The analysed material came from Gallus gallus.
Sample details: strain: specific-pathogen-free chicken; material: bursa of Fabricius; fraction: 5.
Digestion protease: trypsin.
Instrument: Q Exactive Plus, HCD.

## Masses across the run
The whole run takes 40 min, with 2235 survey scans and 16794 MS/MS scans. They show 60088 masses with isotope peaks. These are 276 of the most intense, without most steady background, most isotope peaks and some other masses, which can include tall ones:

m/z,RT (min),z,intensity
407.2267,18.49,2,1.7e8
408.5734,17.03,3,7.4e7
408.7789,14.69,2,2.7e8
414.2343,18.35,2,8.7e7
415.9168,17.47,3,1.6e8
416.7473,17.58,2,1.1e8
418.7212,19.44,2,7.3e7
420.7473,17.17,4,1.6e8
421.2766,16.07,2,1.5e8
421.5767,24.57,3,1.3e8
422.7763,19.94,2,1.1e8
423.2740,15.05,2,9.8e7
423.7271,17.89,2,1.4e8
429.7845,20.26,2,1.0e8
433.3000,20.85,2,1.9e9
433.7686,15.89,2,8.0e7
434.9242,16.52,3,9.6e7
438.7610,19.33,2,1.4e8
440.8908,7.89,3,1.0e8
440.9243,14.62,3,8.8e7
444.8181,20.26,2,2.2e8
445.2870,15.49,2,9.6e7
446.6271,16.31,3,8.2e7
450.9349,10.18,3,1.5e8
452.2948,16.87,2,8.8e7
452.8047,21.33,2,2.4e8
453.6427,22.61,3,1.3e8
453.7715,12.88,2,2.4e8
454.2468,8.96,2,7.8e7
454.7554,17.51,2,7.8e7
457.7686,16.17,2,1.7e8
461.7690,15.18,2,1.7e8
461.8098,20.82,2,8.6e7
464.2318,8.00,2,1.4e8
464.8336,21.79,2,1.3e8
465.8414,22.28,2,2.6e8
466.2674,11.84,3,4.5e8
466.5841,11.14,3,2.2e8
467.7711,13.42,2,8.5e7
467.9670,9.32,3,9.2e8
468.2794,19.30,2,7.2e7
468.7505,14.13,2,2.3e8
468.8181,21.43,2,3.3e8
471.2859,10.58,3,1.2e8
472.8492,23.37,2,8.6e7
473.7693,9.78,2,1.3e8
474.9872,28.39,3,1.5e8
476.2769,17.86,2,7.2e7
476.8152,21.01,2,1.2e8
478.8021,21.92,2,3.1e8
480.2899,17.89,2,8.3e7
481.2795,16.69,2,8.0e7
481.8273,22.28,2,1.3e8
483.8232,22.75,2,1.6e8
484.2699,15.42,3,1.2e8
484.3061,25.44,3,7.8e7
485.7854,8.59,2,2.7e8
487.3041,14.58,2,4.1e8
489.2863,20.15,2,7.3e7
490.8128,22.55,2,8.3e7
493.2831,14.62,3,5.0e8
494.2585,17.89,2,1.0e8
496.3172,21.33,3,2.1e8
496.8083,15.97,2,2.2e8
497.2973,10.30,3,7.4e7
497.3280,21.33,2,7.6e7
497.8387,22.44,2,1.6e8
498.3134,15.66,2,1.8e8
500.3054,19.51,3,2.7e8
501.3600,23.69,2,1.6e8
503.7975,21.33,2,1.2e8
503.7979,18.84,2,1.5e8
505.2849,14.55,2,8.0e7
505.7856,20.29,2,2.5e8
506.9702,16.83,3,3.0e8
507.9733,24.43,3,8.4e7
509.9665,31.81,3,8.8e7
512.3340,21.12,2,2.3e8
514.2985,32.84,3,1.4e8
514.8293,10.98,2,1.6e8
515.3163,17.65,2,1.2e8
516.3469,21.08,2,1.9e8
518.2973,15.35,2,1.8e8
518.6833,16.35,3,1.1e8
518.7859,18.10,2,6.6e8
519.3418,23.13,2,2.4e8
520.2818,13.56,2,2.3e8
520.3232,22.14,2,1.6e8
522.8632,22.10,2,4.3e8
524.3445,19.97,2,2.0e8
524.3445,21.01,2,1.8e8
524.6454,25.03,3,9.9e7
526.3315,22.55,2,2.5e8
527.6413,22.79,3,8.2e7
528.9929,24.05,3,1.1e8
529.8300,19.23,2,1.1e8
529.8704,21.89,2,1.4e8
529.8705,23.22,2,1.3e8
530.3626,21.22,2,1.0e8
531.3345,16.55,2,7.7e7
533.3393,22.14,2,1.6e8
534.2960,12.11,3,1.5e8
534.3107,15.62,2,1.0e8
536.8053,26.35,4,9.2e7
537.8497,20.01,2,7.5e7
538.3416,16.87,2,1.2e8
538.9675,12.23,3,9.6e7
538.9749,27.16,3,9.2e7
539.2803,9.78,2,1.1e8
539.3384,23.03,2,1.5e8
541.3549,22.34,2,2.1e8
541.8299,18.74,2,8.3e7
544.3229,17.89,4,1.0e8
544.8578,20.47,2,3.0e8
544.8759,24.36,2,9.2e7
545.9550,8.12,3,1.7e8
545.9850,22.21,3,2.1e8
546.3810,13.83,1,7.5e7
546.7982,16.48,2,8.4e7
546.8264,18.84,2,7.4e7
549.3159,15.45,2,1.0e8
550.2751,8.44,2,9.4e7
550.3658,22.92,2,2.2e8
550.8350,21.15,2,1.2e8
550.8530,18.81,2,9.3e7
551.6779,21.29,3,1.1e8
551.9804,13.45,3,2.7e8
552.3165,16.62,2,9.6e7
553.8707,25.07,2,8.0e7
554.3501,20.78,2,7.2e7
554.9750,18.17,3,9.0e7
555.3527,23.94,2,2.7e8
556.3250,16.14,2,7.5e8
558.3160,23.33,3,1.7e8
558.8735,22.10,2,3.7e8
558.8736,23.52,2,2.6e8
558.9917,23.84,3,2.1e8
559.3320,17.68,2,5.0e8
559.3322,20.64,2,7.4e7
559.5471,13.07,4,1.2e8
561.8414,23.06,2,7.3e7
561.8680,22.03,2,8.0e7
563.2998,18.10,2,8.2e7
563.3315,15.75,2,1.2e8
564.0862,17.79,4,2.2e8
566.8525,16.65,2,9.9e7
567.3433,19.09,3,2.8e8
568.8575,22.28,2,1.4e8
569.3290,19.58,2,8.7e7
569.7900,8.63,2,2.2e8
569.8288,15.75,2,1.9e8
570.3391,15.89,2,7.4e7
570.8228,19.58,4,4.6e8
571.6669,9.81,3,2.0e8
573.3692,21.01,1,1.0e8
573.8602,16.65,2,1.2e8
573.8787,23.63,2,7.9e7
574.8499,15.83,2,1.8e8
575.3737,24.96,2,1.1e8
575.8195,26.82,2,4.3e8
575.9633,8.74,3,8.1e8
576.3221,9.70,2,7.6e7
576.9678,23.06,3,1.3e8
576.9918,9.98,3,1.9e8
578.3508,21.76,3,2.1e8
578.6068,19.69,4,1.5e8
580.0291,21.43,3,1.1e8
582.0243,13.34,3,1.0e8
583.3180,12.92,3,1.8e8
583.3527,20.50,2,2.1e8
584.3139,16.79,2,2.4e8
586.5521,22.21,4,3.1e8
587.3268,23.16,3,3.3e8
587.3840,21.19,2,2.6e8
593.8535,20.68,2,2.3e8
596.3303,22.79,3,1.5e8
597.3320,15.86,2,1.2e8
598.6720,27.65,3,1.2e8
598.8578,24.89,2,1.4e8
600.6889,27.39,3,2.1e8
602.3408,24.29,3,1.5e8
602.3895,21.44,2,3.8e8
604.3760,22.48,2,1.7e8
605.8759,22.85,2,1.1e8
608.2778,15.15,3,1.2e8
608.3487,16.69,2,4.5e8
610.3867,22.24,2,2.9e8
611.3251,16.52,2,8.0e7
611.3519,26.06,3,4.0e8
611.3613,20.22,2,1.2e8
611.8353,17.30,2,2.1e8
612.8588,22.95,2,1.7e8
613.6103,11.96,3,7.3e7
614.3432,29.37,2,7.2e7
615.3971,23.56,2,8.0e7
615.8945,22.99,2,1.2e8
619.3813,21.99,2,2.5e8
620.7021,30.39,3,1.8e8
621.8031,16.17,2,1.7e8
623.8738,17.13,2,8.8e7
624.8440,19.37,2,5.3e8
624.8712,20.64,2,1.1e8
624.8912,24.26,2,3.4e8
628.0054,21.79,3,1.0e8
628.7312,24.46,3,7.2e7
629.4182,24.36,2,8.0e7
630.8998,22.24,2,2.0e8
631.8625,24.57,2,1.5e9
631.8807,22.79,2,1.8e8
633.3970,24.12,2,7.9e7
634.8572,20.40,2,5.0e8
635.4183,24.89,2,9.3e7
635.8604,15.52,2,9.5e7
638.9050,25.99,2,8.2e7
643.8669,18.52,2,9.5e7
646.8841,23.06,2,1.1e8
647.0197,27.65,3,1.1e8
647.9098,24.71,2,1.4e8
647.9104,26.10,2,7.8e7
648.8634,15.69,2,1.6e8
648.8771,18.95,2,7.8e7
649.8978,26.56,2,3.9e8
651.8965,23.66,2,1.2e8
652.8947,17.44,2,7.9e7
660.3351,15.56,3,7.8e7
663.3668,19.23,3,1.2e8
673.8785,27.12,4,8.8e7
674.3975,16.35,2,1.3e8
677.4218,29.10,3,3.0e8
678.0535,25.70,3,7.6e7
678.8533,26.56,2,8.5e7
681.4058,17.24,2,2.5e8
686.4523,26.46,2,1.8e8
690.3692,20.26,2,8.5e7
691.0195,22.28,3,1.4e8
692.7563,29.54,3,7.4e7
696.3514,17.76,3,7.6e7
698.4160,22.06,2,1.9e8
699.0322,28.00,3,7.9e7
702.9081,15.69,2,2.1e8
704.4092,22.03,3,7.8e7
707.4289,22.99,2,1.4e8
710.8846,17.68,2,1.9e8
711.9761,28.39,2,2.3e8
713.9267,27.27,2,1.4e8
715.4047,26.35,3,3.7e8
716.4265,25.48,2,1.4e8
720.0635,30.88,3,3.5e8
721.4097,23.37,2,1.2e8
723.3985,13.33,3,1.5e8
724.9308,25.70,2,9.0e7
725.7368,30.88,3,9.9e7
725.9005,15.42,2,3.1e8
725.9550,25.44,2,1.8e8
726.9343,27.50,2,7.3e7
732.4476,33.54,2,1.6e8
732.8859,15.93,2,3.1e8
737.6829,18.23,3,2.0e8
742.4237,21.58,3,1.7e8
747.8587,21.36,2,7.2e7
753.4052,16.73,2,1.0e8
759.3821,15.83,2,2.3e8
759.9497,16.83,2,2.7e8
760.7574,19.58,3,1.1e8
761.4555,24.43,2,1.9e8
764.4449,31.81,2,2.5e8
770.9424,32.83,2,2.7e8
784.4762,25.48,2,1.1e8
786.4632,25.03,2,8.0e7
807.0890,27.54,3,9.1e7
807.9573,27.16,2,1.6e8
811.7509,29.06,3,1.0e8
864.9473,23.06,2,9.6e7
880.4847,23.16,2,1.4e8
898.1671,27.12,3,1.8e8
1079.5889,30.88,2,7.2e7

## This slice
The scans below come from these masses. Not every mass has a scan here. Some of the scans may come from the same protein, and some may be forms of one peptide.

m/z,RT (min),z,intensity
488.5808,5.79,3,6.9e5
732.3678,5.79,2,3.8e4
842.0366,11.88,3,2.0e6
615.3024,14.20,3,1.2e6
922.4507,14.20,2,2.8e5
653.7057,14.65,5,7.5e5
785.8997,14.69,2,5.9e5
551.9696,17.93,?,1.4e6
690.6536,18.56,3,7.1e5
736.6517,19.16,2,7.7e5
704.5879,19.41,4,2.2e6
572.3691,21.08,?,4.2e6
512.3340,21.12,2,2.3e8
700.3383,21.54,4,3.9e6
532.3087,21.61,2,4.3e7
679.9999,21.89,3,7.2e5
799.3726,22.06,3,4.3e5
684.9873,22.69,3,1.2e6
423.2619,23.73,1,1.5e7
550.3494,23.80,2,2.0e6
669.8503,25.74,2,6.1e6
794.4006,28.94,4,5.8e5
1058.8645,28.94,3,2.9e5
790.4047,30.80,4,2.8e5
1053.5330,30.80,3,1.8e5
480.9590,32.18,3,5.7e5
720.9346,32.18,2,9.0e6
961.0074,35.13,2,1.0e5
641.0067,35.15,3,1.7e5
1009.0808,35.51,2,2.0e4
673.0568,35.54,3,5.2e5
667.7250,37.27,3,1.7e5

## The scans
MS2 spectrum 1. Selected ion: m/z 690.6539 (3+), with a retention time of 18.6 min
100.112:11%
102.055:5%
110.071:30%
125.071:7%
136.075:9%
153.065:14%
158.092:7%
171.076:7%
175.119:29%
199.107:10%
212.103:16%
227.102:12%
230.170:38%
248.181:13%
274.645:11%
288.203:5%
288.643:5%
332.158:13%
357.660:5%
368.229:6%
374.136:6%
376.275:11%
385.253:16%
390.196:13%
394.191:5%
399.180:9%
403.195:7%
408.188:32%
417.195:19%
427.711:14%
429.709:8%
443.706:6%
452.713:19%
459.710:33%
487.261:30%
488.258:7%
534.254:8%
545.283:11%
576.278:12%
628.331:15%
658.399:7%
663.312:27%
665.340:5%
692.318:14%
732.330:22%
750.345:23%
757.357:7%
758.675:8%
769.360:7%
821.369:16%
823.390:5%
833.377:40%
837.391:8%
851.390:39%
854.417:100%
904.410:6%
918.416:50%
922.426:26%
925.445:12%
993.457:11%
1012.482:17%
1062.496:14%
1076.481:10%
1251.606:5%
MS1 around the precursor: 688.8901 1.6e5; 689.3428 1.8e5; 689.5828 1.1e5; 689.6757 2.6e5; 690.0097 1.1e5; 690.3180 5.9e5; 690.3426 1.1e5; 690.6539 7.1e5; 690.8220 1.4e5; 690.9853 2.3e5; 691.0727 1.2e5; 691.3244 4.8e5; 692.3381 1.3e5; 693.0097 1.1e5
Fragment ions:
mz,ion
102.055,imm(E)
158.092,y1-17
175.119,y1
199.107,internal PE-28
227.102,internal PE
230.170,cleaved tag
288.203,y2
368.229,y3-17
374.136,internal PEM[Oxidation]
385.253,y3
390.196,b1
427.711,y7-64^2+
459.710,y7^2+
545.283,y4
576.278,b2
663.312,b3
692.318,y5
732.330,b4-18
750.345,b4
821.369,y6
823.390,a5
833.377,b5-18
851.390,b5
854.417,y7-64
904.410,b6-18
918.416,y7
922.426,b6
993.457,b7
1012.482,y9-64
1062.496,b8-18
1076.481,y9
Candidate peptides: {"[TMT6plex]-C[Carbamidomethyl]WSSTAASAPEM[Oxidation]C[Carbamidomethyl]PIR isolated at M+1": "99%"}
Source protein: Fibrillin-1 (FBN1, A0A8V0ZDK1)

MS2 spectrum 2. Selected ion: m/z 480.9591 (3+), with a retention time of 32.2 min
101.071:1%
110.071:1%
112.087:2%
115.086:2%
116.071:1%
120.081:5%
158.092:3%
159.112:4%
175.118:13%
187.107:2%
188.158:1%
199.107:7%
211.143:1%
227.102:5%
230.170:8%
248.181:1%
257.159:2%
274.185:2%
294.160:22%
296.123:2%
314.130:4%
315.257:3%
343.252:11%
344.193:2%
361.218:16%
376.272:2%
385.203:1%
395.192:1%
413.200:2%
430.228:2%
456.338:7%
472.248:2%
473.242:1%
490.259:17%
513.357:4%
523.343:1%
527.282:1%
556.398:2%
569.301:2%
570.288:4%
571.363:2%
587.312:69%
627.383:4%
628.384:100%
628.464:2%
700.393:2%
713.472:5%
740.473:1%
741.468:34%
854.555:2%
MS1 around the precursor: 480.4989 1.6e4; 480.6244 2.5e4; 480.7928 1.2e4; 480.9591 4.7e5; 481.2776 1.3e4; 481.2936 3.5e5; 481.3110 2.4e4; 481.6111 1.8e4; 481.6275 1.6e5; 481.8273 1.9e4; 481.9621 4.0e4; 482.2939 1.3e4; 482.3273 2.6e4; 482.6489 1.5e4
Fragment ions:
mz,ion
112.087,imm(R-17)
158.092,y1-17
159.112,internal SV-28
175.118,y1
187.107,internal SV
199.107,internal PE-28
211.143,internal LP
227.102,internal PE
230.170,cleaved tag
257.159,y2-17
274.185,y2
294.160,y5^2+
315.257,a1
343.252,b1
344.193,y3-17
361.218,y3
413.200,internal PESV
456.338,b2
472.248,y4-18
490.259,y4
513.357,b3
569.301,y5-18
570.288,y5-17
587.312,y5
628.384,b4
700.393,y6
713.472,a5
741.468,b5
854.555,b6
Candidate peptides: {"[TMT6plex]-LLGDLLPESVR": "99%"}
Source protein: Interferon regulatory factor 2 binding protein like (C5H14orf4, A0A1D5NX91)

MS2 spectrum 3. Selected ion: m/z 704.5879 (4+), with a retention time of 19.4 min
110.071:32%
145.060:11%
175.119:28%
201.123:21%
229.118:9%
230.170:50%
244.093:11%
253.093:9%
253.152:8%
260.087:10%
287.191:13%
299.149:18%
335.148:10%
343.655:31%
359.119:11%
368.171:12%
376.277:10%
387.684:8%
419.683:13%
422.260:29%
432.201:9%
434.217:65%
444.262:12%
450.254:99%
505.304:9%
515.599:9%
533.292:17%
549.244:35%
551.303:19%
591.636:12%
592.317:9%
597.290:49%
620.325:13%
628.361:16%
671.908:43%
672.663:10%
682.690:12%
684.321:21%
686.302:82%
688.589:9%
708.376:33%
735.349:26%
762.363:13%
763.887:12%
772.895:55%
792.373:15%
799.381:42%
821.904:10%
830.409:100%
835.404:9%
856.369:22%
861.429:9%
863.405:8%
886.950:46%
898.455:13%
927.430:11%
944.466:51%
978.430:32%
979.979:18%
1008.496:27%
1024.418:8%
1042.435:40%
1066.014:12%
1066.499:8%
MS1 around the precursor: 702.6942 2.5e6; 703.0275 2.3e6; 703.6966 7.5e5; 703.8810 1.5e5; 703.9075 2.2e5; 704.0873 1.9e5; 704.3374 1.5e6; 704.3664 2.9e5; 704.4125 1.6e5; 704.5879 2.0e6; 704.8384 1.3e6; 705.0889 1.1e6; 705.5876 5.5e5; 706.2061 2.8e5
Fragment ions:
mz,ion
110.071,imm(H)
175.119,y1
201.123,internal DI-28
229.118,internal DI
230.170,cleaved tag
244.093,internal N[Deamidated]GA
253.093,internal HD
260.087,internal SN[Deamidated]G
287.191,b1
335.148,y2
343.655,y5^2+
359.119,internal N[Deamidated]GAD
422.260,a2
434.217,y3
450.254,b2
515.599,y10^3+
533.292,b3-64
549.244,y4
591.636,y12^3+
597.290,b3
620.325,b4-64
628.361,y8^2+
672.663,y15^3+
684.321,b4
686.302,y5
708.376,y9^2+
735.349,b5-64
762.363,internal DEC[Carbamidomethyl]K[TMT6plex]
763.887,y10-18^2+
772.895,y10^2+
792.373,b6-64
799.381,y6
821.904,y11-17^2+
830.409,y11^2+
856.369,b6
863.405,b7-64
886.950,y12^2+
898.455,y7
944.466,y13^2+
978.430,b8-64
979.979,y14^2+
1024.418,b8-18
1042.435,b8
1066.014,y16^2+
Candidate peptides: {"[TMT6plex]-GYM[Oxidation]SN[Deamidated]GADIDEC[Carbamidomethyl]K[TMT6plex]VIHDVC[Carbamidomethyl]R isolated at M+1": "90%"}
Source protein: Fibrillin-1 (FBN1, A0A8V0ZDK1)

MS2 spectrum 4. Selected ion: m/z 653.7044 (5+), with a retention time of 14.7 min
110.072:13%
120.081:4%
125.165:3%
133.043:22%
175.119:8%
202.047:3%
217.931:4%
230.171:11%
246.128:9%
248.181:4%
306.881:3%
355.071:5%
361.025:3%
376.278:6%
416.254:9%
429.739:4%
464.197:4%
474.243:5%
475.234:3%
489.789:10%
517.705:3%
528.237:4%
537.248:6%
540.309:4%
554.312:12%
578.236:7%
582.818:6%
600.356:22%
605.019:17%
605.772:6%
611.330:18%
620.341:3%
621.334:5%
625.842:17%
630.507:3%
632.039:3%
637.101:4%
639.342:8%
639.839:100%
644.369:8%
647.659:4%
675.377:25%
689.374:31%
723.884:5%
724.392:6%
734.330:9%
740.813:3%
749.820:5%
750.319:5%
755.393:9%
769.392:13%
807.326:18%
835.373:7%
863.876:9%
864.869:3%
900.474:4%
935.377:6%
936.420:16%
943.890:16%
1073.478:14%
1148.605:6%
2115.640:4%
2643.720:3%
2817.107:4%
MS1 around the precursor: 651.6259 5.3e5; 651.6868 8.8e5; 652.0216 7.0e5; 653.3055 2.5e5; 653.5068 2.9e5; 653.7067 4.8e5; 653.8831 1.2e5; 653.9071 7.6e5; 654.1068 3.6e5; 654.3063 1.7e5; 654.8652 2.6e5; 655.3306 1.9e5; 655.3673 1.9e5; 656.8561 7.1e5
Fragment ions:
mz,ion
110.072,imm(H)
120.081,imm(F)
133.043,imm(C(cam))
175.119,y1
230.171,cleaved tag
416.254,b3^2+
464.197,y3
474.243,b2
489.789,b4^2+
528.237,y9-18^2+
537.248,y9^2+
554.312,b5^2+
578.236,y4
582.818,b6^2+
605.772,y10^2+
611.330,b7^2+
639.839,b8^2+
689.374,b9^2+
734.330,y6
740.813,y12-18^2+
749.820,y12^2+
750.319,y12^2+ M+1
769.392,b10^2+
807.326,y13^2+
835.373,y7
863.876,y14^2+
935.377,y15-17^2+
936.420,y8
943.890,y15^2+
1073.478,y9
Candidate peptides: {"[TMT6plex]-EDK[TMT6plex]FEGGGVC[Carbamidomethyl]IDC[Carbamidomethyl]QHHTTGVNC[Carbamidomethyl]ER isolated at M+1": "99%"}
Source protein: Laminin subunit alpha-5 (LAMA5, A0A8V0ZTP1)

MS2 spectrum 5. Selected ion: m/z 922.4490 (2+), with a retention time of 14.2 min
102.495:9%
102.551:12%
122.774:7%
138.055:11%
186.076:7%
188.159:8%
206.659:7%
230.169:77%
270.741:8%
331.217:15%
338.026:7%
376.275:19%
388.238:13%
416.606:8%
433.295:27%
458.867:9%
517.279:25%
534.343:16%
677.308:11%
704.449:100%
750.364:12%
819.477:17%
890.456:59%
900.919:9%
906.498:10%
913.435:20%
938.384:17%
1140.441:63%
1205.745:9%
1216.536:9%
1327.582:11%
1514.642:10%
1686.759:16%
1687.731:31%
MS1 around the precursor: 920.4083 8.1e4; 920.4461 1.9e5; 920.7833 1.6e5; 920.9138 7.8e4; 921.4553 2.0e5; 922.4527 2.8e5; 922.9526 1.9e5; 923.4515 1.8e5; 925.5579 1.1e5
Fragment ions:
mz,ion
230.169,cleaved tag
331.217,b1
376.275,y1
388.238,b2
433.295,y2
517.279,b3
534.343,y3
677.308,b4
704.449,y5
819.477,y6
906.498,y7
913.435,parent-18^2+
938.384,b6
1140.441,b8
Candidate peptides: {"[TMT6plex]-TGEC[Carbamidomethyl]TC[Carbamidomethyl]SN[Deamidated]GLTGK[TMT6plex]": "99%"}
Source protein: Laminin subunit alpha-5 (LAMA5, A0A8V0ZTP1)

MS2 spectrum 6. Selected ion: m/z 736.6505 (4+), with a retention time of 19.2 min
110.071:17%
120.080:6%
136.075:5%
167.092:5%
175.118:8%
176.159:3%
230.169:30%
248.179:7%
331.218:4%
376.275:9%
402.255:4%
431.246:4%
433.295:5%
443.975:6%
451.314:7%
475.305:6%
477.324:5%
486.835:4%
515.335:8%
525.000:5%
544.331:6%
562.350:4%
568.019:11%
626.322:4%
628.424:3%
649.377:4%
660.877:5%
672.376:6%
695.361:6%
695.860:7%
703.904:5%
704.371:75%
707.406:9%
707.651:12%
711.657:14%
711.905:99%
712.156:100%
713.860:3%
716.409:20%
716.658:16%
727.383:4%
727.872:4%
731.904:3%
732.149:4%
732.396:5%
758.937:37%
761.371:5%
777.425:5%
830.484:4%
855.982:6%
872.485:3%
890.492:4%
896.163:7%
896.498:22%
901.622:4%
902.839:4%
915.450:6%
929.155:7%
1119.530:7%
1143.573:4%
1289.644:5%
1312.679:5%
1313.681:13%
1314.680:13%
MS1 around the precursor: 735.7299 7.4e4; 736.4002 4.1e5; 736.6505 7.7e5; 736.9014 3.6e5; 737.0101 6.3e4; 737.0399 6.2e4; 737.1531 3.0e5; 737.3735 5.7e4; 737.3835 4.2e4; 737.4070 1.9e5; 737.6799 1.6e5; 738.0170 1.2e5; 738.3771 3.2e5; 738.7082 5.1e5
Fragment ions:
mz,ion
110.071,imm(H)
120.080,imm(F)
230.169,cleaved tag
376.275,y1
431.246,b2
475.305,y4^2+
477.324,y2
544.331,b3
660.877,y7^2+
704.371,b4
713.860,b12^2+
731.904,parent-18^4+
732.149,parent-17^4+
732.396,parent-17^4+ M+1
758.937,y9^2+
761.371,b5
855.982,y11^2+
915.450,b7
1119.530,b9
1289.644,b11
Candidate peptides: {"[TMT6plex]-NSIC[Carbamidomethyl]GPGFGIGHPVQQDK[TMT6plex]DTK[TMT6plex] isolated at M+1": "99%"}
Source protein: TNF receptor superfamily member 11a (TNFRSF11A, A0A8V0Y747)

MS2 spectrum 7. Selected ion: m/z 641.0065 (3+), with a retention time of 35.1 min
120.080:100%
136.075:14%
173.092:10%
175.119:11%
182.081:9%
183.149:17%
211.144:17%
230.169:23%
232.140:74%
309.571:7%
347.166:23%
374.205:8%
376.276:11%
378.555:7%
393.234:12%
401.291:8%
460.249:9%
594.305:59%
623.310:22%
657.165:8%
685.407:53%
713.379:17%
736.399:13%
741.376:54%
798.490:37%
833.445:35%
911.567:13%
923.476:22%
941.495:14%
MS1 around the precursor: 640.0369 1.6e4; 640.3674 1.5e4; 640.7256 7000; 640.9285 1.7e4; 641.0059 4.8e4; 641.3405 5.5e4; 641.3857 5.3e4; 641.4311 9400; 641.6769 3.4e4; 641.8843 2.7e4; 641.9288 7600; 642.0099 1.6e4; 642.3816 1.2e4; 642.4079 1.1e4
Fragment ions:
mz,ion
120.080,imm(F)
136.075,imm(Y)
175.119,y1
183.149,internal PL-28
211.144,internal PL
230.169,cleaved tag
232.140,y2
347.166,y3
374.205,internal PLY
393.234,b1
460.249,y4
594.305,b3
623.310,y5
713.379,a4
736.399,y6
741.376,b4
833.445,y7
923.476,b6-18
941.495,b6
Candidate peptides: {"[TMT6plex]-YSNFISFPLYLN[Deamidated]GR": "99%"}
Source protein: Heat shock protein 75 kDa, mitochondrial (RCJMB04_2d7, Q5ZMF6)

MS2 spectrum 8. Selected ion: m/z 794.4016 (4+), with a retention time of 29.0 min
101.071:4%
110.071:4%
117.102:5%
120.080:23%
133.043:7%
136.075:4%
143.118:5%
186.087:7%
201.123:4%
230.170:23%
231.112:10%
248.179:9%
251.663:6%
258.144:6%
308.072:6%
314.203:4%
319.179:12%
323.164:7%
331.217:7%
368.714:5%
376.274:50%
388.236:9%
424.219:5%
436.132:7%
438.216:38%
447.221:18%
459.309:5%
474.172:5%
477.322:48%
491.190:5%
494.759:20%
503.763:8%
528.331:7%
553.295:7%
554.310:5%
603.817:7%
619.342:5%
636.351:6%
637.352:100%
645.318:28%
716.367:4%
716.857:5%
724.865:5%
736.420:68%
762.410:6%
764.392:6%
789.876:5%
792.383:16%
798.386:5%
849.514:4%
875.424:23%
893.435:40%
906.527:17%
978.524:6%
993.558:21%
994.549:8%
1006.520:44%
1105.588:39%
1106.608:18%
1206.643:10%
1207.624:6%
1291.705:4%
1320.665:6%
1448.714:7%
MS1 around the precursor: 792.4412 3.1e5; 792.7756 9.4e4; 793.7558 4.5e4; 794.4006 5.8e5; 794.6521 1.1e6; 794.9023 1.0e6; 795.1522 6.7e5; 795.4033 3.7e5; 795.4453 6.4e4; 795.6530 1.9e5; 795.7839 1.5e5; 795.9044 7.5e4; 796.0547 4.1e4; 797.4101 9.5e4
Fragment ions:
mz,ion
101.071,imm(Q)
120.080,imm(F)
133.043,imm(C(cam))
186.087,internal QG
201.123,internal VT
230.170,cleaved tag
258.144,internal LSG
308.072,internal M[Oxidation]C[Carbamidomethyl]
319.179,y3^2+
331.217,b1
368.714,y4^2+
376.274,y1
388.236,b2
436.132,internal QM[Oxidation]C[Carbamidomethyl]
459.309,y2-18
474.172,internal C[Carbamidomethyl]QGQ
477.322,y2
491.190,internal TNQM[Oxidation]
619.342,y3-18
637.352,y3
645.318,b4
736.420,y4
764.392,a5
792.383,b5
849.514,y5
875.424,b6-18
893.435,b6
906.527,y6
978.524,a7
993.558,y7
1006.520,b7
1105.588,b8
1206.643,b9
1291.705,y10
1320.665,b10
Candidate peptides: {"[TMT6plex]-TGPC[Carbamidomethyl]FTLVTNQM[Oxidation]C[Carbamidomethyl]QGQLSGIVC[Carbamidomethyl]TK[TMT6plex]": "99%"}
Source protein: Fibrillin-1 (FBN1, A0A8V0ZDK1)

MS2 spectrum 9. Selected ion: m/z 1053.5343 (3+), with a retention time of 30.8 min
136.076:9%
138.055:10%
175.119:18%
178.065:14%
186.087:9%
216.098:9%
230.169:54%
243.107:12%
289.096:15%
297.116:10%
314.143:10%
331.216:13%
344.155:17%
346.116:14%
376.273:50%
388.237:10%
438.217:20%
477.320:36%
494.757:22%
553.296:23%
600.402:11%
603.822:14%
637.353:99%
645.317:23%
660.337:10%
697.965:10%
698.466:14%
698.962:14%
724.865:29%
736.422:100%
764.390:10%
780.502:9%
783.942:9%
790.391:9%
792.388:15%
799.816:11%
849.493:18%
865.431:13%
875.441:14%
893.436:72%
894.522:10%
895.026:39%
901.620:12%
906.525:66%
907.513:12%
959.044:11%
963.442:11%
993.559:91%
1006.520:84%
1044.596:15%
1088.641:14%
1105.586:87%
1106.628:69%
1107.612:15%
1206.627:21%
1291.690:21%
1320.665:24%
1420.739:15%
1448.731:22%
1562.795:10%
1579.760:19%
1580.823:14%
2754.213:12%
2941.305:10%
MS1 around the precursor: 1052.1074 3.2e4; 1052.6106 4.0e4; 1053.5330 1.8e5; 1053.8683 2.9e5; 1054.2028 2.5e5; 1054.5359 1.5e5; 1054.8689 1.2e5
Relative to scan 8, this peptide measures about 16.00 Da lighter. The peaks in common include scan 8's b9, b10, y1, y2, y3, y4, y6 and y7.
Fragment ions:
mz,ion
186.087,internal QG
216.098,internal TN
230.169,cleaved tag
243.107,internal NQ
289.096,internal C[Carbamidomethyl]Q
314.143,internal QGQ
331.216,b1
344.155,internal TNQ
346.116,internal C[Carbamidomethyl]QG
376.273,y1
388.237,b2
477.320,y2
637.353,y3
645.317,b4
736.422,y4
764.390,a5
790.391,y12^2+
792.388,b5
849.493,y5
893.436,b6
906.525,y6
993.559,y7
1006.520,b7
1088.641,y8-18
1105.586,b8
1106.628,y8
1206.627,b9
1320.665,b10
1420.739,a11
1448.731,b11
1562.795,y12-17
1579.760,b12
Candidate peptides: {"[TMT6plex]-TGPC[Carbamidomethyl]FTLVTNQMC[Carbamidomethyl]QGQLSGIVC[Carbamidomethyl]TK[TMT6plex]": "99%"}
Source protein: Fibrillin-1 (FBN1, A0A8V0ZDK1)

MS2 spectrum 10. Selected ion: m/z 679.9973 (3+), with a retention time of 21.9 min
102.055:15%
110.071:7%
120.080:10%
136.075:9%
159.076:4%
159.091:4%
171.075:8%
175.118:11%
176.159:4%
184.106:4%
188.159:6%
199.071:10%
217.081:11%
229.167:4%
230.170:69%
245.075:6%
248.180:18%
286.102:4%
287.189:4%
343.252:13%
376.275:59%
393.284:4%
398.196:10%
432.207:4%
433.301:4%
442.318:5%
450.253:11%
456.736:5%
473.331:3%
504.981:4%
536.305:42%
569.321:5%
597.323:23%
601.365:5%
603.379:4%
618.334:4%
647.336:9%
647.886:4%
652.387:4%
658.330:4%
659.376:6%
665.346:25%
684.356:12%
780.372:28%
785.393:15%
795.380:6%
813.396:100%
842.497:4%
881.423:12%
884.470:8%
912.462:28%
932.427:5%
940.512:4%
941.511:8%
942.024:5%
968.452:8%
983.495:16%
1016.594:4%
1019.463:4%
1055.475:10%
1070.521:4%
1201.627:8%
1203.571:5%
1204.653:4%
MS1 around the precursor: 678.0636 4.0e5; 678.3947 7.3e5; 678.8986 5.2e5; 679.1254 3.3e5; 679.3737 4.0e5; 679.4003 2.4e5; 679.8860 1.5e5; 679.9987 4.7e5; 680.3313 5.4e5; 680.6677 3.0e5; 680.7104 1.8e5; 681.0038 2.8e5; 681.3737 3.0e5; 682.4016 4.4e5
Fragment ions:
mz,ion
102.055,imm(E)
120.080,imm(F)
136.075,imm(Y)
159.076,internal AS
199.071,internal SE-18
217.081,internal SE
230.170,cleaved tag
245.075,internal DE
287.189,b1
376.275,y1
432.207,y5-18^2+
450.253,b2
536.305,y2
569.321,a3
597.323,b3
647.336,y3-18
665.346,y3
684.356,b4
780.372,y4
795.380,b5-18
813.396,b5
881.423,y5
884.470,a6
912.462,b6
968.452,y6
983.495,b7
1055.475,y7
1070.521,b8
Candidate peptides: {"[TMT6plex]-GYFSEVASSTDEC[Carbamidomethyl]K[TMT6plex]": "99%"}
Source protein: TNF receptor superfamily member 11a (TNFRSF11A, A0A8V0Y747)

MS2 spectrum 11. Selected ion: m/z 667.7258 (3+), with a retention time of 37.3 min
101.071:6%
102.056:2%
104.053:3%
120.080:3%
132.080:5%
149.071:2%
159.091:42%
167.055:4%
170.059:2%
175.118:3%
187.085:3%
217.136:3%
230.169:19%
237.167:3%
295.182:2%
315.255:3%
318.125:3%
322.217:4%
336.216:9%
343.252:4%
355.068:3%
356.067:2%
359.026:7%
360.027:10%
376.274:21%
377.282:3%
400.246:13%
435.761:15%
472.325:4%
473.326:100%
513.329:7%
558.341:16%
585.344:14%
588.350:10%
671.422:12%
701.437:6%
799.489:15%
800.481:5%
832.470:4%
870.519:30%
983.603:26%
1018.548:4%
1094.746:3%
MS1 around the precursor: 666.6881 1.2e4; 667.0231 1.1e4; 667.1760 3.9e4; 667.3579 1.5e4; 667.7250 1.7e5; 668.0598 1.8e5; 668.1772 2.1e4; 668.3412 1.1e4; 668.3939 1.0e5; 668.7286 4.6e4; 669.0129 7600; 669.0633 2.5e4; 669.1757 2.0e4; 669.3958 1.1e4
Fragment ions:
mz,ion
101.071,imm(Q)
104.053,imm(M)
159.091,imm(W)
230.169,cleaved tag
237.167,y2^2+
315.255,a1
318.125,internal WM
343.252,b1
376.274,y1
473.326,y2
558.341,b3
588.350,y3
671.422,b4
701.437,y4
799.489,b5
832.470,y5
870.519,b6
983.603,b7
1018.548,y6
Candidate peptides: {"[TMT6plex]-INTLQALWMLDPK[TMT6plex]": "99%"}
Source protein: Heat shock protein 75 kDa, mitochondrial (RCJMB04_2d7, Q5ZMF6)

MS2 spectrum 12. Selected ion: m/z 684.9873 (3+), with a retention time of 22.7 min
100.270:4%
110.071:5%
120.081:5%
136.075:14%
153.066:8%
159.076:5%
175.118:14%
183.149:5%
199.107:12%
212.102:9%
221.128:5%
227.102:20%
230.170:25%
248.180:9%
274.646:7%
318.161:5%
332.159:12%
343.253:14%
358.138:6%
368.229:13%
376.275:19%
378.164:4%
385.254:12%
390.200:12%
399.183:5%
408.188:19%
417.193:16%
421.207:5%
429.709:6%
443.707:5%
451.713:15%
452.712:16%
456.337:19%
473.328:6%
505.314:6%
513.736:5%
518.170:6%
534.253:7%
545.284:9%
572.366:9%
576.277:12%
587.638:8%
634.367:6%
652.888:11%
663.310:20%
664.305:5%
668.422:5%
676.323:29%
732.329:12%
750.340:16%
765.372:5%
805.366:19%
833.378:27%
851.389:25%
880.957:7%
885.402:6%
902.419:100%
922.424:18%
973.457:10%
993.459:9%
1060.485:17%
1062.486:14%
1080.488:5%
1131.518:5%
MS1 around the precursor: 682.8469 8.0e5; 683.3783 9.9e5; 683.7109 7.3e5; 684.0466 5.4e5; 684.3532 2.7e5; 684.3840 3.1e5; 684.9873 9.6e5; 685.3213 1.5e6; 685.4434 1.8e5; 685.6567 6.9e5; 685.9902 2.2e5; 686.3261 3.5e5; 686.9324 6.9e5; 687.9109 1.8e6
Fragment ions:
mz,ion
159.076,internal AS
175.118,y1
199.107,internal PE-28
227.102,internal PE
230.170,cleaved tag
358.138,internal PEM
368.229,y3-17
385.254,y3
390.200,b1
451.713,y7^2+
518.170,internal PEMC[Carbamidomethyl]
545.284,y4
576.277,b2
663.310,b3
676.323,y5
732.329,b4-18
750.340,b4
805.366,y6
833.378,b5-18
851.389,b5
902.419,y7
922.424,b6
973.457,y8
993.459,b7
1060.485,y9
1062.486,b8-18
1080.488,b8
1131.518,y10
Candidate peptides: {"[TMT6plex]-C[Carbamidomethyl]WSSTAASAPEMC[Carbamidomethyl]PIR": "99%"}
Source protein: Fibrillin-1 (FBN1, A0A8V0ZDK1)

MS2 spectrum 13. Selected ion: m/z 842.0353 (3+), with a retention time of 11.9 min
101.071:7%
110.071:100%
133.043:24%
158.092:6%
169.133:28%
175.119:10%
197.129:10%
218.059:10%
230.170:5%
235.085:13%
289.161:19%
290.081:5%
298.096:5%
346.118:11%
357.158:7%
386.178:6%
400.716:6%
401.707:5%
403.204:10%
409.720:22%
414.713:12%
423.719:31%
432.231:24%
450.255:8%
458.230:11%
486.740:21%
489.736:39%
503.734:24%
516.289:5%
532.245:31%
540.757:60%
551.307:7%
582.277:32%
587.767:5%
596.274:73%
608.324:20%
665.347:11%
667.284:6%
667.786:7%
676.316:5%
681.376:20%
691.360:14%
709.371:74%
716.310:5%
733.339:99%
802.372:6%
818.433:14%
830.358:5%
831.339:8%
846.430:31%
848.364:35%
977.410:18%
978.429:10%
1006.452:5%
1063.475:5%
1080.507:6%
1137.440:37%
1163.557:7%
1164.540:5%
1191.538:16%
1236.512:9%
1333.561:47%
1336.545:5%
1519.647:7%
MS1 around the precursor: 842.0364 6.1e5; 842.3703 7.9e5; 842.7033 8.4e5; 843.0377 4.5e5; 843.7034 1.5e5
Fragment ions:
mz,ion
101.071,imm(Q)
110.071,imm(H)
133.043,imm(C(cam))
158.092,y1-17
169.133,internal PV-28
175.119,y1
197.129,internal PV
218.059,internal C[Carbamidomethyl]G
230.170,cleaved tag
289.161,y3
290.081,internal C[Carbamidomethyl]E
298.096,internal HC[Carbamidomethyl]
346.118,internal C[Carbamidomethyl]GQ
357.158,internal PVC[Carbamidomethyl]
386.178,y4-17
403.204,y4
414.713,b6-18^2+
423.719,b6^2+
450.255,b2
503.734,b7^2+
516.289,y5
532.245,b8^2+
551.307,b3
596.274,b9^2+
608.324,b4
667.284,y12^2+
667.786,y12^2+ M+1
676.316,y6
681.376,a5
691.360,b5-18
709.371,b5
716.310,y7-17
733.339,y7
818.433,a6
830.358,b13-17^2+
831.339,y8-17
846.430,b6
848.364,y8
977.410,y9
1006.452,b7
1063.475,b8
1137.440,y10
1191.538,b9
1236.512,y11
1333.561,y12
Candidate peptides: {"[TMT6plex]-GYTGTHC[Carbamidomethyl]GQPVC[Carbamidomethyl]EN[Deamidated]GC[Carbamidomethyl]LNGGR": "99%"}
Source protein: Fibrillin-1 (FBN1, A0A8V0ZDK1)

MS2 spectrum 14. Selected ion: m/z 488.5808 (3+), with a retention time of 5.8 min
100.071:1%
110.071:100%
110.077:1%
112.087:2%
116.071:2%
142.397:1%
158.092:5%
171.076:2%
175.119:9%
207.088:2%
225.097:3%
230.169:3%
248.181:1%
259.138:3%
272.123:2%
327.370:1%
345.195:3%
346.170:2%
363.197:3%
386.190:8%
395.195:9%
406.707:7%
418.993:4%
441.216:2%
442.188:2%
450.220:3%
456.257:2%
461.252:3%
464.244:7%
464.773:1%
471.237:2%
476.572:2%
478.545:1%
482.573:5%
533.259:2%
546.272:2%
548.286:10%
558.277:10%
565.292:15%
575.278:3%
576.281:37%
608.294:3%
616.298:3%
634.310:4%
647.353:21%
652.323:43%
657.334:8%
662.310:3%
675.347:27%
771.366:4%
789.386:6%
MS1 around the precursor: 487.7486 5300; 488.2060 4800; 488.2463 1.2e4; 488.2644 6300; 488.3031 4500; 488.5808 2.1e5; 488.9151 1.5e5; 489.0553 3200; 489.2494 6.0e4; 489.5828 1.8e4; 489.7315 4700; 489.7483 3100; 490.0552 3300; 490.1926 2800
Fragment ions:
mz,ion
110.071,imm(H)
112.087,imm(R-17)
158.092,y1-17
175.119,y1
207.088,internal HS-18
225.097,internal HS
230.169,cleaved tag
259.138,y2-17
345.195,b1
346.170,y3-17
363.197,y3
386.190,y7-18^2+
395.195,y7^2+
406.707,b6^2+
441.216,b7-18^2+
450.220,b7^2+
461.252,a3
464.244,y4
471.237,b3-18
482.573,parent-18^3+
548.286,a4
565.292,y5
576.281,b4
634.310,y6-18
647.353,a5
652.323,y6
657.334,b5-18
675.347,b5
771.366,y7-18
789.386,y7
Candidate peptides: {"[TMT6plex]-DGSSVHSTTSTR": "99%"}
Source protein: Interferon regulatory factor 2 binding protein like (C5H14orf4, A0A1D5NX91)

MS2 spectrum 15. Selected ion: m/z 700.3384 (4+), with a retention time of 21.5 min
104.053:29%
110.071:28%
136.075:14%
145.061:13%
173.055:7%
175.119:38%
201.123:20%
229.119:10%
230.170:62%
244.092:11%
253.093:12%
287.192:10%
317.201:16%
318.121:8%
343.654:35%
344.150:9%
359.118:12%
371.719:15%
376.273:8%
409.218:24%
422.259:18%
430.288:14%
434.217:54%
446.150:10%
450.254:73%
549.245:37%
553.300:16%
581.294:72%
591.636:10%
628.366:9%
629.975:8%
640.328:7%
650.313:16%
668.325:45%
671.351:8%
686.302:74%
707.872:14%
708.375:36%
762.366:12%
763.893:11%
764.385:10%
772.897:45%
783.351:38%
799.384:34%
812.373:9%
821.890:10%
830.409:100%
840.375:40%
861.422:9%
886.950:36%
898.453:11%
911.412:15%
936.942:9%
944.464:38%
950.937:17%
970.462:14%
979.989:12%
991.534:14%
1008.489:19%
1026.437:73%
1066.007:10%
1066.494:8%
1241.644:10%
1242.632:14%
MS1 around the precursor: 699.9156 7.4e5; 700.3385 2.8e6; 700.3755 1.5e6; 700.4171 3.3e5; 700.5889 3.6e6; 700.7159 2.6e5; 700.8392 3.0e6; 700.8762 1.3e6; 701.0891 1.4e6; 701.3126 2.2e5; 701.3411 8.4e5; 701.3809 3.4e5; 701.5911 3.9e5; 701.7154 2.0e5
Fragment ions:
mz,ion
104.053,imm(M)
110.071,imm(H)
136.075,imm(Y)
145.061,internal N[Deamidated]G-28
173.055,internal N[Deamidated]G
175.119,y1
201.123,internal DI-28
229.119,internal DI
230.170,cleaved tag
244.092,internal N[Deamidated]GA
253.093,internal HD
287.192,b1
318.121,y2-17
343.654,y5^2+
359.118,internal N[Deamidated]GAD
422.259,a2
434.217,y3
450.254,b2
549.245,y4
553.300,a3
581.294,b3
591.636,y12^3+
629.975,y13^3+
640.328,a4
650.313,b4-18
668.325,b4
686.302,y5
708.375,y9^2+
762.366,internal DEC[Carbamidomethyl]K[TMT6plex]
763.893,y10-18^2+
764.385,y10-17^2+
772.897,y10^2+
783.351,b5
799.384,y6
812.373,a6
821.890,y11-17^2+
830.409,y11^2+
840.375,b6
886.950,y12^2+
898.453,y7
911.412,b7
944.464,y13^2+
950.937,b13^2+
979.989,y14^2+
1008.489,y15^2+
1026.437,b8
1066.007,y16^2+
Candidate peptides: {"[TMT6plex]-GYMSN[Deamidated]GADIDEC[Carbamidomethyl]K[TMT6plex]VIHDVC[Carbamidomethyl]R": "99%"}
Source protein: Fibrillin-1 (FBN1, A0A8V0ZDK1)

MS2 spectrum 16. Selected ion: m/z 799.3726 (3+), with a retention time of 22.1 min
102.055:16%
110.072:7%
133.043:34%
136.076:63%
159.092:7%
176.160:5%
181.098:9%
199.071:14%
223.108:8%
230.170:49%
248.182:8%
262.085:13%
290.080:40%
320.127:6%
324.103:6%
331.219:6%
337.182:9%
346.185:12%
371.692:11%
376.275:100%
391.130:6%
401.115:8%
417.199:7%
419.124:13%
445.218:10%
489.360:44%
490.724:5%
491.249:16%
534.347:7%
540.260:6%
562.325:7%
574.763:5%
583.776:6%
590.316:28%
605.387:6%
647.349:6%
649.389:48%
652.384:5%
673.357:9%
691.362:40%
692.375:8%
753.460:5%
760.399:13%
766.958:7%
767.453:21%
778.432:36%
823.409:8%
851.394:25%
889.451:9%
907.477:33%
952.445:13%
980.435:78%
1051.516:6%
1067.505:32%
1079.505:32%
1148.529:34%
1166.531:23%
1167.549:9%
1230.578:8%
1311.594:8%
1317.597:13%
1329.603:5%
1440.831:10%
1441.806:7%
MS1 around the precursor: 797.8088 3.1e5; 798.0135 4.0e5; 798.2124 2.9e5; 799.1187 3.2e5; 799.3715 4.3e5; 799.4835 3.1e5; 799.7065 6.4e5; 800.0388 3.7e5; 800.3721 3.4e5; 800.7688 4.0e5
Fragment ions:
mz,ion
102.055,imm(E)
133.043,imm(C(cam))
136.076,imm(Y)
230.170,cleaved tag
262.085,internal TC[Carbamidomethyl]
290.080,internal C[Carbamidomethyl]E
324.103,internal YC[Carbamidomethyl]
331.219,b1
376.275,y1
391.130,internal TC[Carbamidomethyl]E
401.115,internal C[Carbamidomethyl]EE-18
419.124,internal C[Carbamidomethyl]EE
489.360,y2
491.249,b2
562.325,a3
590.316,b3
649.389,y3
673.357,b4-18
691.362,b4
778.432,y4
851.394,b5
907.477,y5
952.445,a6
980.435,b6
1051.516,a7
1067.505,y6
1079.505,b7
1148.529,b8-18
1166.531,b8
1230.578,y7
1311.594,b9-18
1317.597,y8
1329.603,b9
Candidate peptides: {"[TMT6plex]-TC[Carbamidomethyl]VTC[Carbamidomethyl]EVSYC[Carbamidomethyl]EEC[Carbamidomethyl]LK[TMT6plex]": "99%"}
Source protein: E3 ubiquitin-protein ligase Midline-1 (MID1, A0A8V0X812)

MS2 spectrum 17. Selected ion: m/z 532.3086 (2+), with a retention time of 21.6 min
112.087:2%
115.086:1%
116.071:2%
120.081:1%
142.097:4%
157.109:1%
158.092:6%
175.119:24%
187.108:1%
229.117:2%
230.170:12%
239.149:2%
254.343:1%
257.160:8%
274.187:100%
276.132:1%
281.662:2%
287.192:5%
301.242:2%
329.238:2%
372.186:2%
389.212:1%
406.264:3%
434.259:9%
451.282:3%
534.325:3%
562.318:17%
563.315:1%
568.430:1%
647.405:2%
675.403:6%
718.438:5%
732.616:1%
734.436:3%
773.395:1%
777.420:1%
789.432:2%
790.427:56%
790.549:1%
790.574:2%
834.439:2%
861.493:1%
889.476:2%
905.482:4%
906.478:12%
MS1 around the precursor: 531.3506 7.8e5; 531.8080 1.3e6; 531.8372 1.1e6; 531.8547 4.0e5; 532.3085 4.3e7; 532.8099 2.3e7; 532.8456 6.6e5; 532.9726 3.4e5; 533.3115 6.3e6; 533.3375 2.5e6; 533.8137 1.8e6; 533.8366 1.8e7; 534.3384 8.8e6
Fragment ions:
mz,ion
112.087,imm(R-17)
120.081,imm(F)
157.109,y1-18
158.092,y1-17
175.119,y1
229.117,internal LD
230.170,cleaved tag
257.160,y2-17
274.187,y2
276.132,internal FQ
287.192,b1
372.186,y3-17
389.212,y3
406.264,a2
434.259,b2
534.325,a3
562.318,b3
647.405,a4
675.403,b4
773.395,b5-17
777.420,y6
790.427,b5
Candidate peptides: {"[TMT6plex]-GFQLDVR": "99%"}
Source protein: Fibrillin-1 (FBN1, A0A8V0ZDK1)

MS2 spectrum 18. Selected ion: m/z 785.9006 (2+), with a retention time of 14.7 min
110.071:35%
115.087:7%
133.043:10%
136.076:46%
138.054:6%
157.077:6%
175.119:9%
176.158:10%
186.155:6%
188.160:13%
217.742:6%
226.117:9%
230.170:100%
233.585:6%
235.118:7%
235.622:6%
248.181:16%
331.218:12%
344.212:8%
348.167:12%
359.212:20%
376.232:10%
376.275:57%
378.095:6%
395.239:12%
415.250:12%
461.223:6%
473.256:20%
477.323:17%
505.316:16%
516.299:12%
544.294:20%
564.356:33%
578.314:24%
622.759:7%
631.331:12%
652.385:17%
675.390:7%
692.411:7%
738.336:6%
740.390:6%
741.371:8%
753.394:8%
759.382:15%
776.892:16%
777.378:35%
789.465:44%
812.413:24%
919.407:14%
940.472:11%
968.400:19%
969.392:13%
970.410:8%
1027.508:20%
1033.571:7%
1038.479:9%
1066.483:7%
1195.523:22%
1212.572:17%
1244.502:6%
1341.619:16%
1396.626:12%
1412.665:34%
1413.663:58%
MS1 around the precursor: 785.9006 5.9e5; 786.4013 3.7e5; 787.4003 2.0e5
Fragment ions:
mz,ion
133.043,imm(C(cam))
230.170,cleaved tag
331.218,a1
359.212,b1
376.275,y1
473.256,b2
505.316,y2
516.299,a3
544.294,b3
631.331,b4
652.385,y3
741.371,b5-18
759.382,b5
776.892,parent-18^2+
777.378,parent-17^2+
812.413,y4
919.407,b6
940.472,y5
1027.508,y6
1038.479,a7
1066.483,b7
1195.523,b8
1212.572,y8
Candidate peptides: {"[TMT6plex]-ENASQC[Carbamidomethyl]FEK[TMT6plex]": "99%"}
Source protein: RNA polymerase-associated protein CTR9 homolog (CTR9, A0A8V0ZFS8)

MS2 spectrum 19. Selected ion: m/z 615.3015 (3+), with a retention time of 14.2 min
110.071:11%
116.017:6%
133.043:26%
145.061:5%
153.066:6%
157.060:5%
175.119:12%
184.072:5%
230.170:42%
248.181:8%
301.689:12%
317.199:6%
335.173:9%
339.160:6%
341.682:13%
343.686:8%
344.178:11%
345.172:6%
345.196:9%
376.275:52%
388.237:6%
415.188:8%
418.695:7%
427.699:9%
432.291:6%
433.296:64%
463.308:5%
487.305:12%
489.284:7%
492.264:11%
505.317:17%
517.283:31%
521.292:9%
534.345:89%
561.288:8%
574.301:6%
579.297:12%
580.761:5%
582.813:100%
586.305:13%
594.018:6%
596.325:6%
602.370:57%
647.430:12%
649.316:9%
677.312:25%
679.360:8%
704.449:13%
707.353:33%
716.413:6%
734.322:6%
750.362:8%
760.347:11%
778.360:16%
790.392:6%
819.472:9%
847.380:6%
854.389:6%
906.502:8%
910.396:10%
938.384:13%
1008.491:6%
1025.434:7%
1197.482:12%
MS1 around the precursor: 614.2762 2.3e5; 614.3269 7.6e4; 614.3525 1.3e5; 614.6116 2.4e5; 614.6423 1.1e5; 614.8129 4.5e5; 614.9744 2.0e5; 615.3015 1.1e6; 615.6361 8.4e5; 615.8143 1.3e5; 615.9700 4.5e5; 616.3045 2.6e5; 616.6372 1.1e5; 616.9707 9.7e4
The same neutral mass as scan 5, in a different charge state and at about the same time. Shared peaks include scan 5's b4, b6, y1, y2, y3, y5, y6 and y7.
Fragment ions:
mz,ion
133.043,imm(C(cam))
230.170,cleaved tag
376.275,y1
388.237,b2
433.296,y2
489.284,a3
517.283,b3
534.345,y3
647.430,y4
649.316,a4
677.312,b4
704.449,y5
750.362,a5
760.347,b5-18
778.360,b5
819.472,y6
906.502,y7
910.396,a6
938.384,b6
1025.434,b7
1197.482,b9
Candidate peptides: {"[TMT6plex]-TGEC[Carbamidomethyl]TC[Carbamidomethyl]SN[Deamidated]GLTGK[TMT6plex]": "99%"}
Source protein: Laminin subunit alpha-5 (LAMA5, A0A8V0ZTP1)

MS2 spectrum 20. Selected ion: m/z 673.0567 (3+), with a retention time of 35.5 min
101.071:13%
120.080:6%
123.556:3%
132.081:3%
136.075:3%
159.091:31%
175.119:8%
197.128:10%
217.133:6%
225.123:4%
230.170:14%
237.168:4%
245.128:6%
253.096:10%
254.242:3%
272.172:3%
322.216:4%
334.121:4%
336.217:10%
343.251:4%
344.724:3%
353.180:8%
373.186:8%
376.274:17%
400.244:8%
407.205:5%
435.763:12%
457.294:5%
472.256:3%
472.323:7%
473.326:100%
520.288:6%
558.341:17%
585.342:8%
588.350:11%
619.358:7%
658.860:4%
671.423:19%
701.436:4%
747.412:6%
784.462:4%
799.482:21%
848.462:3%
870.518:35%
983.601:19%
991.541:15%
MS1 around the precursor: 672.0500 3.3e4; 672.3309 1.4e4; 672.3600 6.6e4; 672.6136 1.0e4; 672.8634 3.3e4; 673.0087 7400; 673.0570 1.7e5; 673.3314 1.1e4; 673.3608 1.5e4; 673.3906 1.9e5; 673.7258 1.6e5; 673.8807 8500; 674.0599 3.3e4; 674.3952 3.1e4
Relative to scan 11, this peptide measures about 15.99 Da heavier. Recurring here: scan 11's b5, b6, b7, y1, y2, y2^2+, y3 and y4. Shifted by that mass: scan 11's y5 to 848.462.
Fragment ions:
mz,ion
101.071,imm(Q)
159.091,imm(W)
230.170,cleaved tag
237.168,y2^2+
334.121,internal WM[Oxidation]
343.251,b1
376.274,y1
457.294,b2
473.326,y2
558.341,b3
588.350,y3
671.423,b4
701.436,y4
799.482,b5
848.462,y5
870.518,b6
983.601,b7
Candidate peptides: {"[TMT6plex]-INTLQALWM[Oxidation]LDPK[TMT6plex]": "99%"}
Source protein: Heat shock protein 75 kDa, mitochondrial (RCJMB04_2d7, Q5ZMF6)

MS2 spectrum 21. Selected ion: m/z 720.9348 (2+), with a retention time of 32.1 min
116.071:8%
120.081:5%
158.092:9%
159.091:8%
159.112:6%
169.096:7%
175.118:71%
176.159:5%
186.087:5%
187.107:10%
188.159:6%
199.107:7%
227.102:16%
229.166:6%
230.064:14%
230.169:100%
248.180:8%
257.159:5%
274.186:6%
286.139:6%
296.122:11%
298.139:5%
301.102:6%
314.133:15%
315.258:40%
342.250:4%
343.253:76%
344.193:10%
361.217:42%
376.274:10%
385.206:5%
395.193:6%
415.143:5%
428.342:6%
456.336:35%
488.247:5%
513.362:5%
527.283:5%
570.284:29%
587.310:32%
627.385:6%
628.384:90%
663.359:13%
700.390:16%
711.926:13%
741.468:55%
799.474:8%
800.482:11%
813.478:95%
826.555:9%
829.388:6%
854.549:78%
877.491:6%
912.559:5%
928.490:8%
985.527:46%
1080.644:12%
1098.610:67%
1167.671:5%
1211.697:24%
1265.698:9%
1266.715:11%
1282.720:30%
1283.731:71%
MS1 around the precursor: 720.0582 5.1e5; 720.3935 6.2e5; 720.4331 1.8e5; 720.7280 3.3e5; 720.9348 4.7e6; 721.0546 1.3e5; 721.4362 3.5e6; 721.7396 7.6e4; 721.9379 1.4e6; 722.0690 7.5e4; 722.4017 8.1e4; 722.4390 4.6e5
Same neutral mass as scan 2, in a different charge state and at about the same time. Shared peaks include that scan's b4, b5, b6, y1, y2, y3, y5 and y6.
Fragment ions:
mz,ion
158.092,y1-17
159.112,internal SV-28
169.096,internal SV-18
175.118,y1
187.107,internal SV
199.107,internal PE-28
227.102,internal PE
230.169,cleaved tag
257.159,y2-17
274.186,y2
286.139,internal LGD
296.122,internal PES-18
314.133,internal PES
315.258,a1
343.253,b1
344.193,y3-17
361.217,y3
428.342,a2
456.336,b2
513.362,b3
570.284,y5-17
587.310,y5
628.384,b4
700.390,y6
711.926,parent-18^2+
741.468,b5
813.478,y7
826.555,a6
854.549,b6
985.527,y9
1080.644,b8
1098.610,y10
1167.671,b9
Candidate peptides: {"[TMT6plex]-LLGDLLPESVR": "99%"}
Source protein: Interferon regulatory factor 2 binding protein like (C5H14orf4, A0A1D5NX91)

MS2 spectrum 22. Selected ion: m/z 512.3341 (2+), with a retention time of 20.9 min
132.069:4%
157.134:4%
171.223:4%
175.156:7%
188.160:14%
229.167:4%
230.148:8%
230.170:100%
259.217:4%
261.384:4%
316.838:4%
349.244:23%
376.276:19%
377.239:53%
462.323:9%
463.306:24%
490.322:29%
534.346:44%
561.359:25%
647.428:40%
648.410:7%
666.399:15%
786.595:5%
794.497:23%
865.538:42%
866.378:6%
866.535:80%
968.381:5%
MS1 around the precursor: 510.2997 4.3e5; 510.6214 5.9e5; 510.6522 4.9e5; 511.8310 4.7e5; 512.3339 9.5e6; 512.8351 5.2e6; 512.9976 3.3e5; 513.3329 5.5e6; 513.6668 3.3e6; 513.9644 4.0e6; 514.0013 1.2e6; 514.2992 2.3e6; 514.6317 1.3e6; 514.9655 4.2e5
Fragment ions: none made
Candidate peptides: no peptide assigned

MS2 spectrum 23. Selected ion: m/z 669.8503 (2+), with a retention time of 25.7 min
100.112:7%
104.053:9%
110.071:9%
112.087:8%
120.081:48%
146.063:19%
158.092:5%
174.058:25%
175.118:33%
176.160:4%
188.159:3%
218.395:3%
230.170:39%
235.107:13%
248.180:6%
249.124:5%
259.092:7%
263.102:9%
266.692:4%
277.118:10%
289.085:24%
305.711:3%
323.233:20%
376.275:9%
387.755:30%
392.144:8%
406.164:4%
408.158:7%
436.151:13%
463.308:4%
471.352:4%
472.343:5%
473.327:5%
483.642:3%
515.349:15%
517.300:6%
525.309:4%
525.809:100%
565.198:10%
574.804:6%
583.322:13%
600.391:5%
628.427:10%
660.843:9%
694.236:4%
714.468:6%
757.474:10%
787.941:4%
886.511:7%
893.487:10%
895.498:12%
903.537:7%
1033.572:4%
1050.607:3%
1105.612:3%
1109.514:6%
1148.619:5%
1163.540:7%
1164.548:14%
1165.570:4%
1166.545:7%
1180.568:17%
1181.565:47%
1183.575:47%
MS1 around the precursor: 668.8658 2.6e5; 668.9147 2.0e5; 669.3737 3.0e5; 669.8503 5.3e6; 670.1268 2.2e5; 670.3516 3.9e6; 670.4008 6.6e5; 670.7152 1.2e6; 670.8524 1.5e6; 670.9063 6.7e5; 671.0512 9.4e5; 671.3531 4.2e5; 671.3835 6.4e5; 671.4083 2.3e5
Fragment ions:
mz,ion
104.053,imm(M)
112.087,imm(R-17)
120.081,imm(F)
146.063,a1
158.092,y1-17
174.058,b1
175.118,y1
230.170,cleaved tag
235.107,internal DF-28
249.124,internal FE-28
259.092,internal EE
263.102,internal DF
277.118,internal FE
289.085,b2
387.755,y4^2+
392.144,internal DFE
408.158,a3
436.151,b3
515.349,y2-17
517.300,y6-17^2+
525.809,y6^2+
565.198,b4
574.804,y7-17^2+
583.322,y7^2+
600.391,internal ELK[TMT6plex]
628.427,y3-17
660.843,parent-18^2+
694.236,b5
757.474,y4-17
886.511,y5-17
903.537,y5
1050.607,y6
1148.619,y7-17
Candidate peptides: {"[Acetyl]-MDFEELK[TMT6plex]R": "99%"}
Source protein: Phosphoacetylglucosamine mutase (PGM3, A0A8V0X823)

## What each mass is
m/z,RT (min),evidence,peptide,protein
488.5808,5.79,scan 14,[TMT6plex]-DGSSVHSTTSTR,C5H14orf4
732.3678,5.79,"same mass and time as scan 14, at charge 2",[TMT6plex]-DGSSVHSTTSTR,C5H14orf4
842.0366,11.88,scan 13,[TMT6plex]-GYTGTHC[Carbamidomethyl]GQPVC[Carbamidomethyl]EN[Deamidated]GC[Carbamidomethyl]LNGGR,FBN1
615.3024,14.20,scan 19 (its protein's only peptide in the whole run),[TMT6plex]-TGEC[Carbamidomethyl]TC[Carbamidomethyl]SN[Deamidated]GLTGK[TMT6plex],LAMA5 (rests on one peptide)
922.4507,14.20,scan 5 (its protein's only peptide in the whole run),[TMT6plex]-TGEC[Carbamidomethyl]TC[Carbamidomethyl]SN[Deamidated]GLTGK[TMT6plex],LAMA5 (rests on one peptide)
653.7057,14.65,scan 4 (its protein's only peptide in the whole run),[TMT6plex]-EDK[TMT6plex]FEGGGVC[Carbamidomethyl]IDC[Carbamidomethyl]QHHTTGVNC[Carbamidomethyl]ER isolated at M+1,LAMA5 (rests on one peptide)
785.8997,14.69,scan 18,[TMT6plex]-ENASQC[Carbamidomethyl]FEK[TMT6plex],CTR9
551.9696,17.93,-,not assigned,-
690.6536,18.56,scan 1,[TMT6plex]-C[Carbamidomethyl]WSSTAASAPEM[Oxidation]C[Carbamidomethyl]PIR isolated at M+1,FBN1
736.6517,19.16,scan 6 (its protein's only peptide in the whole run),[TMT6plex]-NSIC[Carbamidomethyl]GPGFGIGHPVQQDK[TMT6plex]DTK[TMT6plex] isolated at M+1,TNFRSF11A (rests on one peptide)
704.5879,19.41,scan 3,[TMT6plex]-GYM[Oxidation]SN[Deamidated]GADIDEC[Carbamidomethyl]K[TMT6plex]VIHDVC[Carbamidomethyl]R isolated at M+1,FBN1
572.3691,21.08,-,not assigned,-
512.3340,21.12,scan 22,not assigned,-
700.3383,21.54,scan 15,[TMT6plex]-GYMSN[Deamidated]GADIDEC[Carbamidomethyl]K[TMT6plex]VIHDVC[Carbamidomethyl]R,FBN1
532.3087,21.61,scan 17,[TMT6plex]-GFQLDVR,FBN1
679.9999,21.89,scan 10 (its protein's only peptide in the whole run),[TMT6plex]-GYFSEVASSTDEC[Carbamidomethyl]K[TMT6plex],TNFRSF11A (rests on one peptide)
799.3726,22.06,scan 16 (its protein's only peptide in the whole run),[TMT6plex]-TC[Carbamidomethyl]VTC[Carbamidomethyl]EVSYC[Carbamidomethyl]EEC[Carbamidomethyl]LK[TMT6plex],MID1 (rests on one peptide)
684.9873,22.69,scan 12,[TMT6plex]-C[Carbamidomethyl]WSSTAASAPEMC[Carbamidomethyl]PIR,FBN1
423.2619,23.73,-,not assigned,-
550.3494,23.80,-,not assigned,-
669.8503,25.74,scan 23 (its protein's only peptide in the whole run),[Acetyl]-MDFEELK[TMT6plex]R,PGM3 (rests on one peptide)
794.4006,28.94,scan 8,[TMT6plex]-TGPC[Carbamidomethyl]FTLVTNQM[Oxidation]C[Carbamidomethyl]QGQLSGIVC[Carbamidomethyl]TK[TMT6plex],FBN1
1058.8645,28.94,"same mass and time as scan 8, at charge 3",[TMT6plex]-TGPC[Carbamidomethyl]FTLVTNQM[Oxidation]C[Carbamidomethyl]QGQLSGIVC[Carbamidomethyl]TK[TMT6plex],FBN1
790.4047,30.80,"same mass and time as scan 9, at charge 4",[TMT6plex]-TGPC[Carbamidomethyl]FTLVTNQMC[Carbamidomethyl]QGQLSGIVC[Carbamidomethyl]TK[TMT6plex],FBN1
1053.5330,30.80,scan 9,[TMT6plex]-TGPC[Carbamidomethyl]FTLVTNQMC[Carbamidomethyl]QGQLSGIVC[Carbamidomethyl]TK[TMT6plex],FBN1
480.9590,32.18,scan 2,[TMT6plex]-LLGDLLPESVR,C5H14orf4
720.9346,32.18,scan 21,[TMT6plex]-LLGDLLPESVR,C5H14orf4
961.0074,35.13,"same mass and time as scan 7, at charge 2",[TMT6plex]-YSNFISFPLYLN[Deamidated]GR,"Heat shock protein 75 kDa, mitochondrial (Q5ZMF6)"
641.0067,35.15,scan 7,[TMT6plex]-YSNFISFPLYLN[Deamidated]GR,"Heat shock protein 75 kDa, mitochondrial (Q5ZMF6)"
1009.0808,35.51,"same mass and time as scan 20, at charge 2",[TMT6plex]-INTLQALWM[Oxidation]LDPK[TMT6plex],"Heat shock protein 75 kDa, mitochondrial (Q5ZMF6)"
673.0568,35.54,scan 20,[TMT6plex]-INTLQALWM[Oxidation]LDPK[TMT6plex],"Heat shock protein 75 kDa, mitochondrial (Q5ZMF6)"
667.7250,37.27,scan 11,[TMT6plex]-INTLQALWMLDPK[TMT6plex],"Heat shock protein 75 kDa, mitochondrial (Q5ZMF6)"

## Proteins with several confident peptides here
- Scans 1, 3, 8, 9, 12, 13, 15 and 17: 5 peptides of Fibrillin-1 (FBN1, A0A8V0ZDK1). These scans cover residues 142-162, 186-209, 368-383, 478-484 and 2393-2412 of its 2869 residues.
- Scans 2, 14 and 21: 2 peptides of Interferon regulatory factor 2 binding protein like (C5H14orf4, A0A1D5NX91). These scans cover residues 417-427 and 588-599 of its 741 residues.
- Scans 4, 5 and 19: 2 peptides of Laminin subunit alpha-5 (LAMA5, A0A8V0ZTP1). These scans cover residues 381-404 and 2121-2133 of its 3689 residues.
- Scans 6 and 10: 2 peptides of TNF receptor superfamily member 11a (TNFRSF11A, A0A8V0Y747). These scans cover residues 151-171 and 178-191 of its 681 residues.
- Scans 7, 11 and 20: 2 peptides of Heat shock protein 75 kDa, mitochondrial (RCJMB04_2d7, Q5ZMF6). These scans cover residues 277-290 and 292-304 of its 704 residues.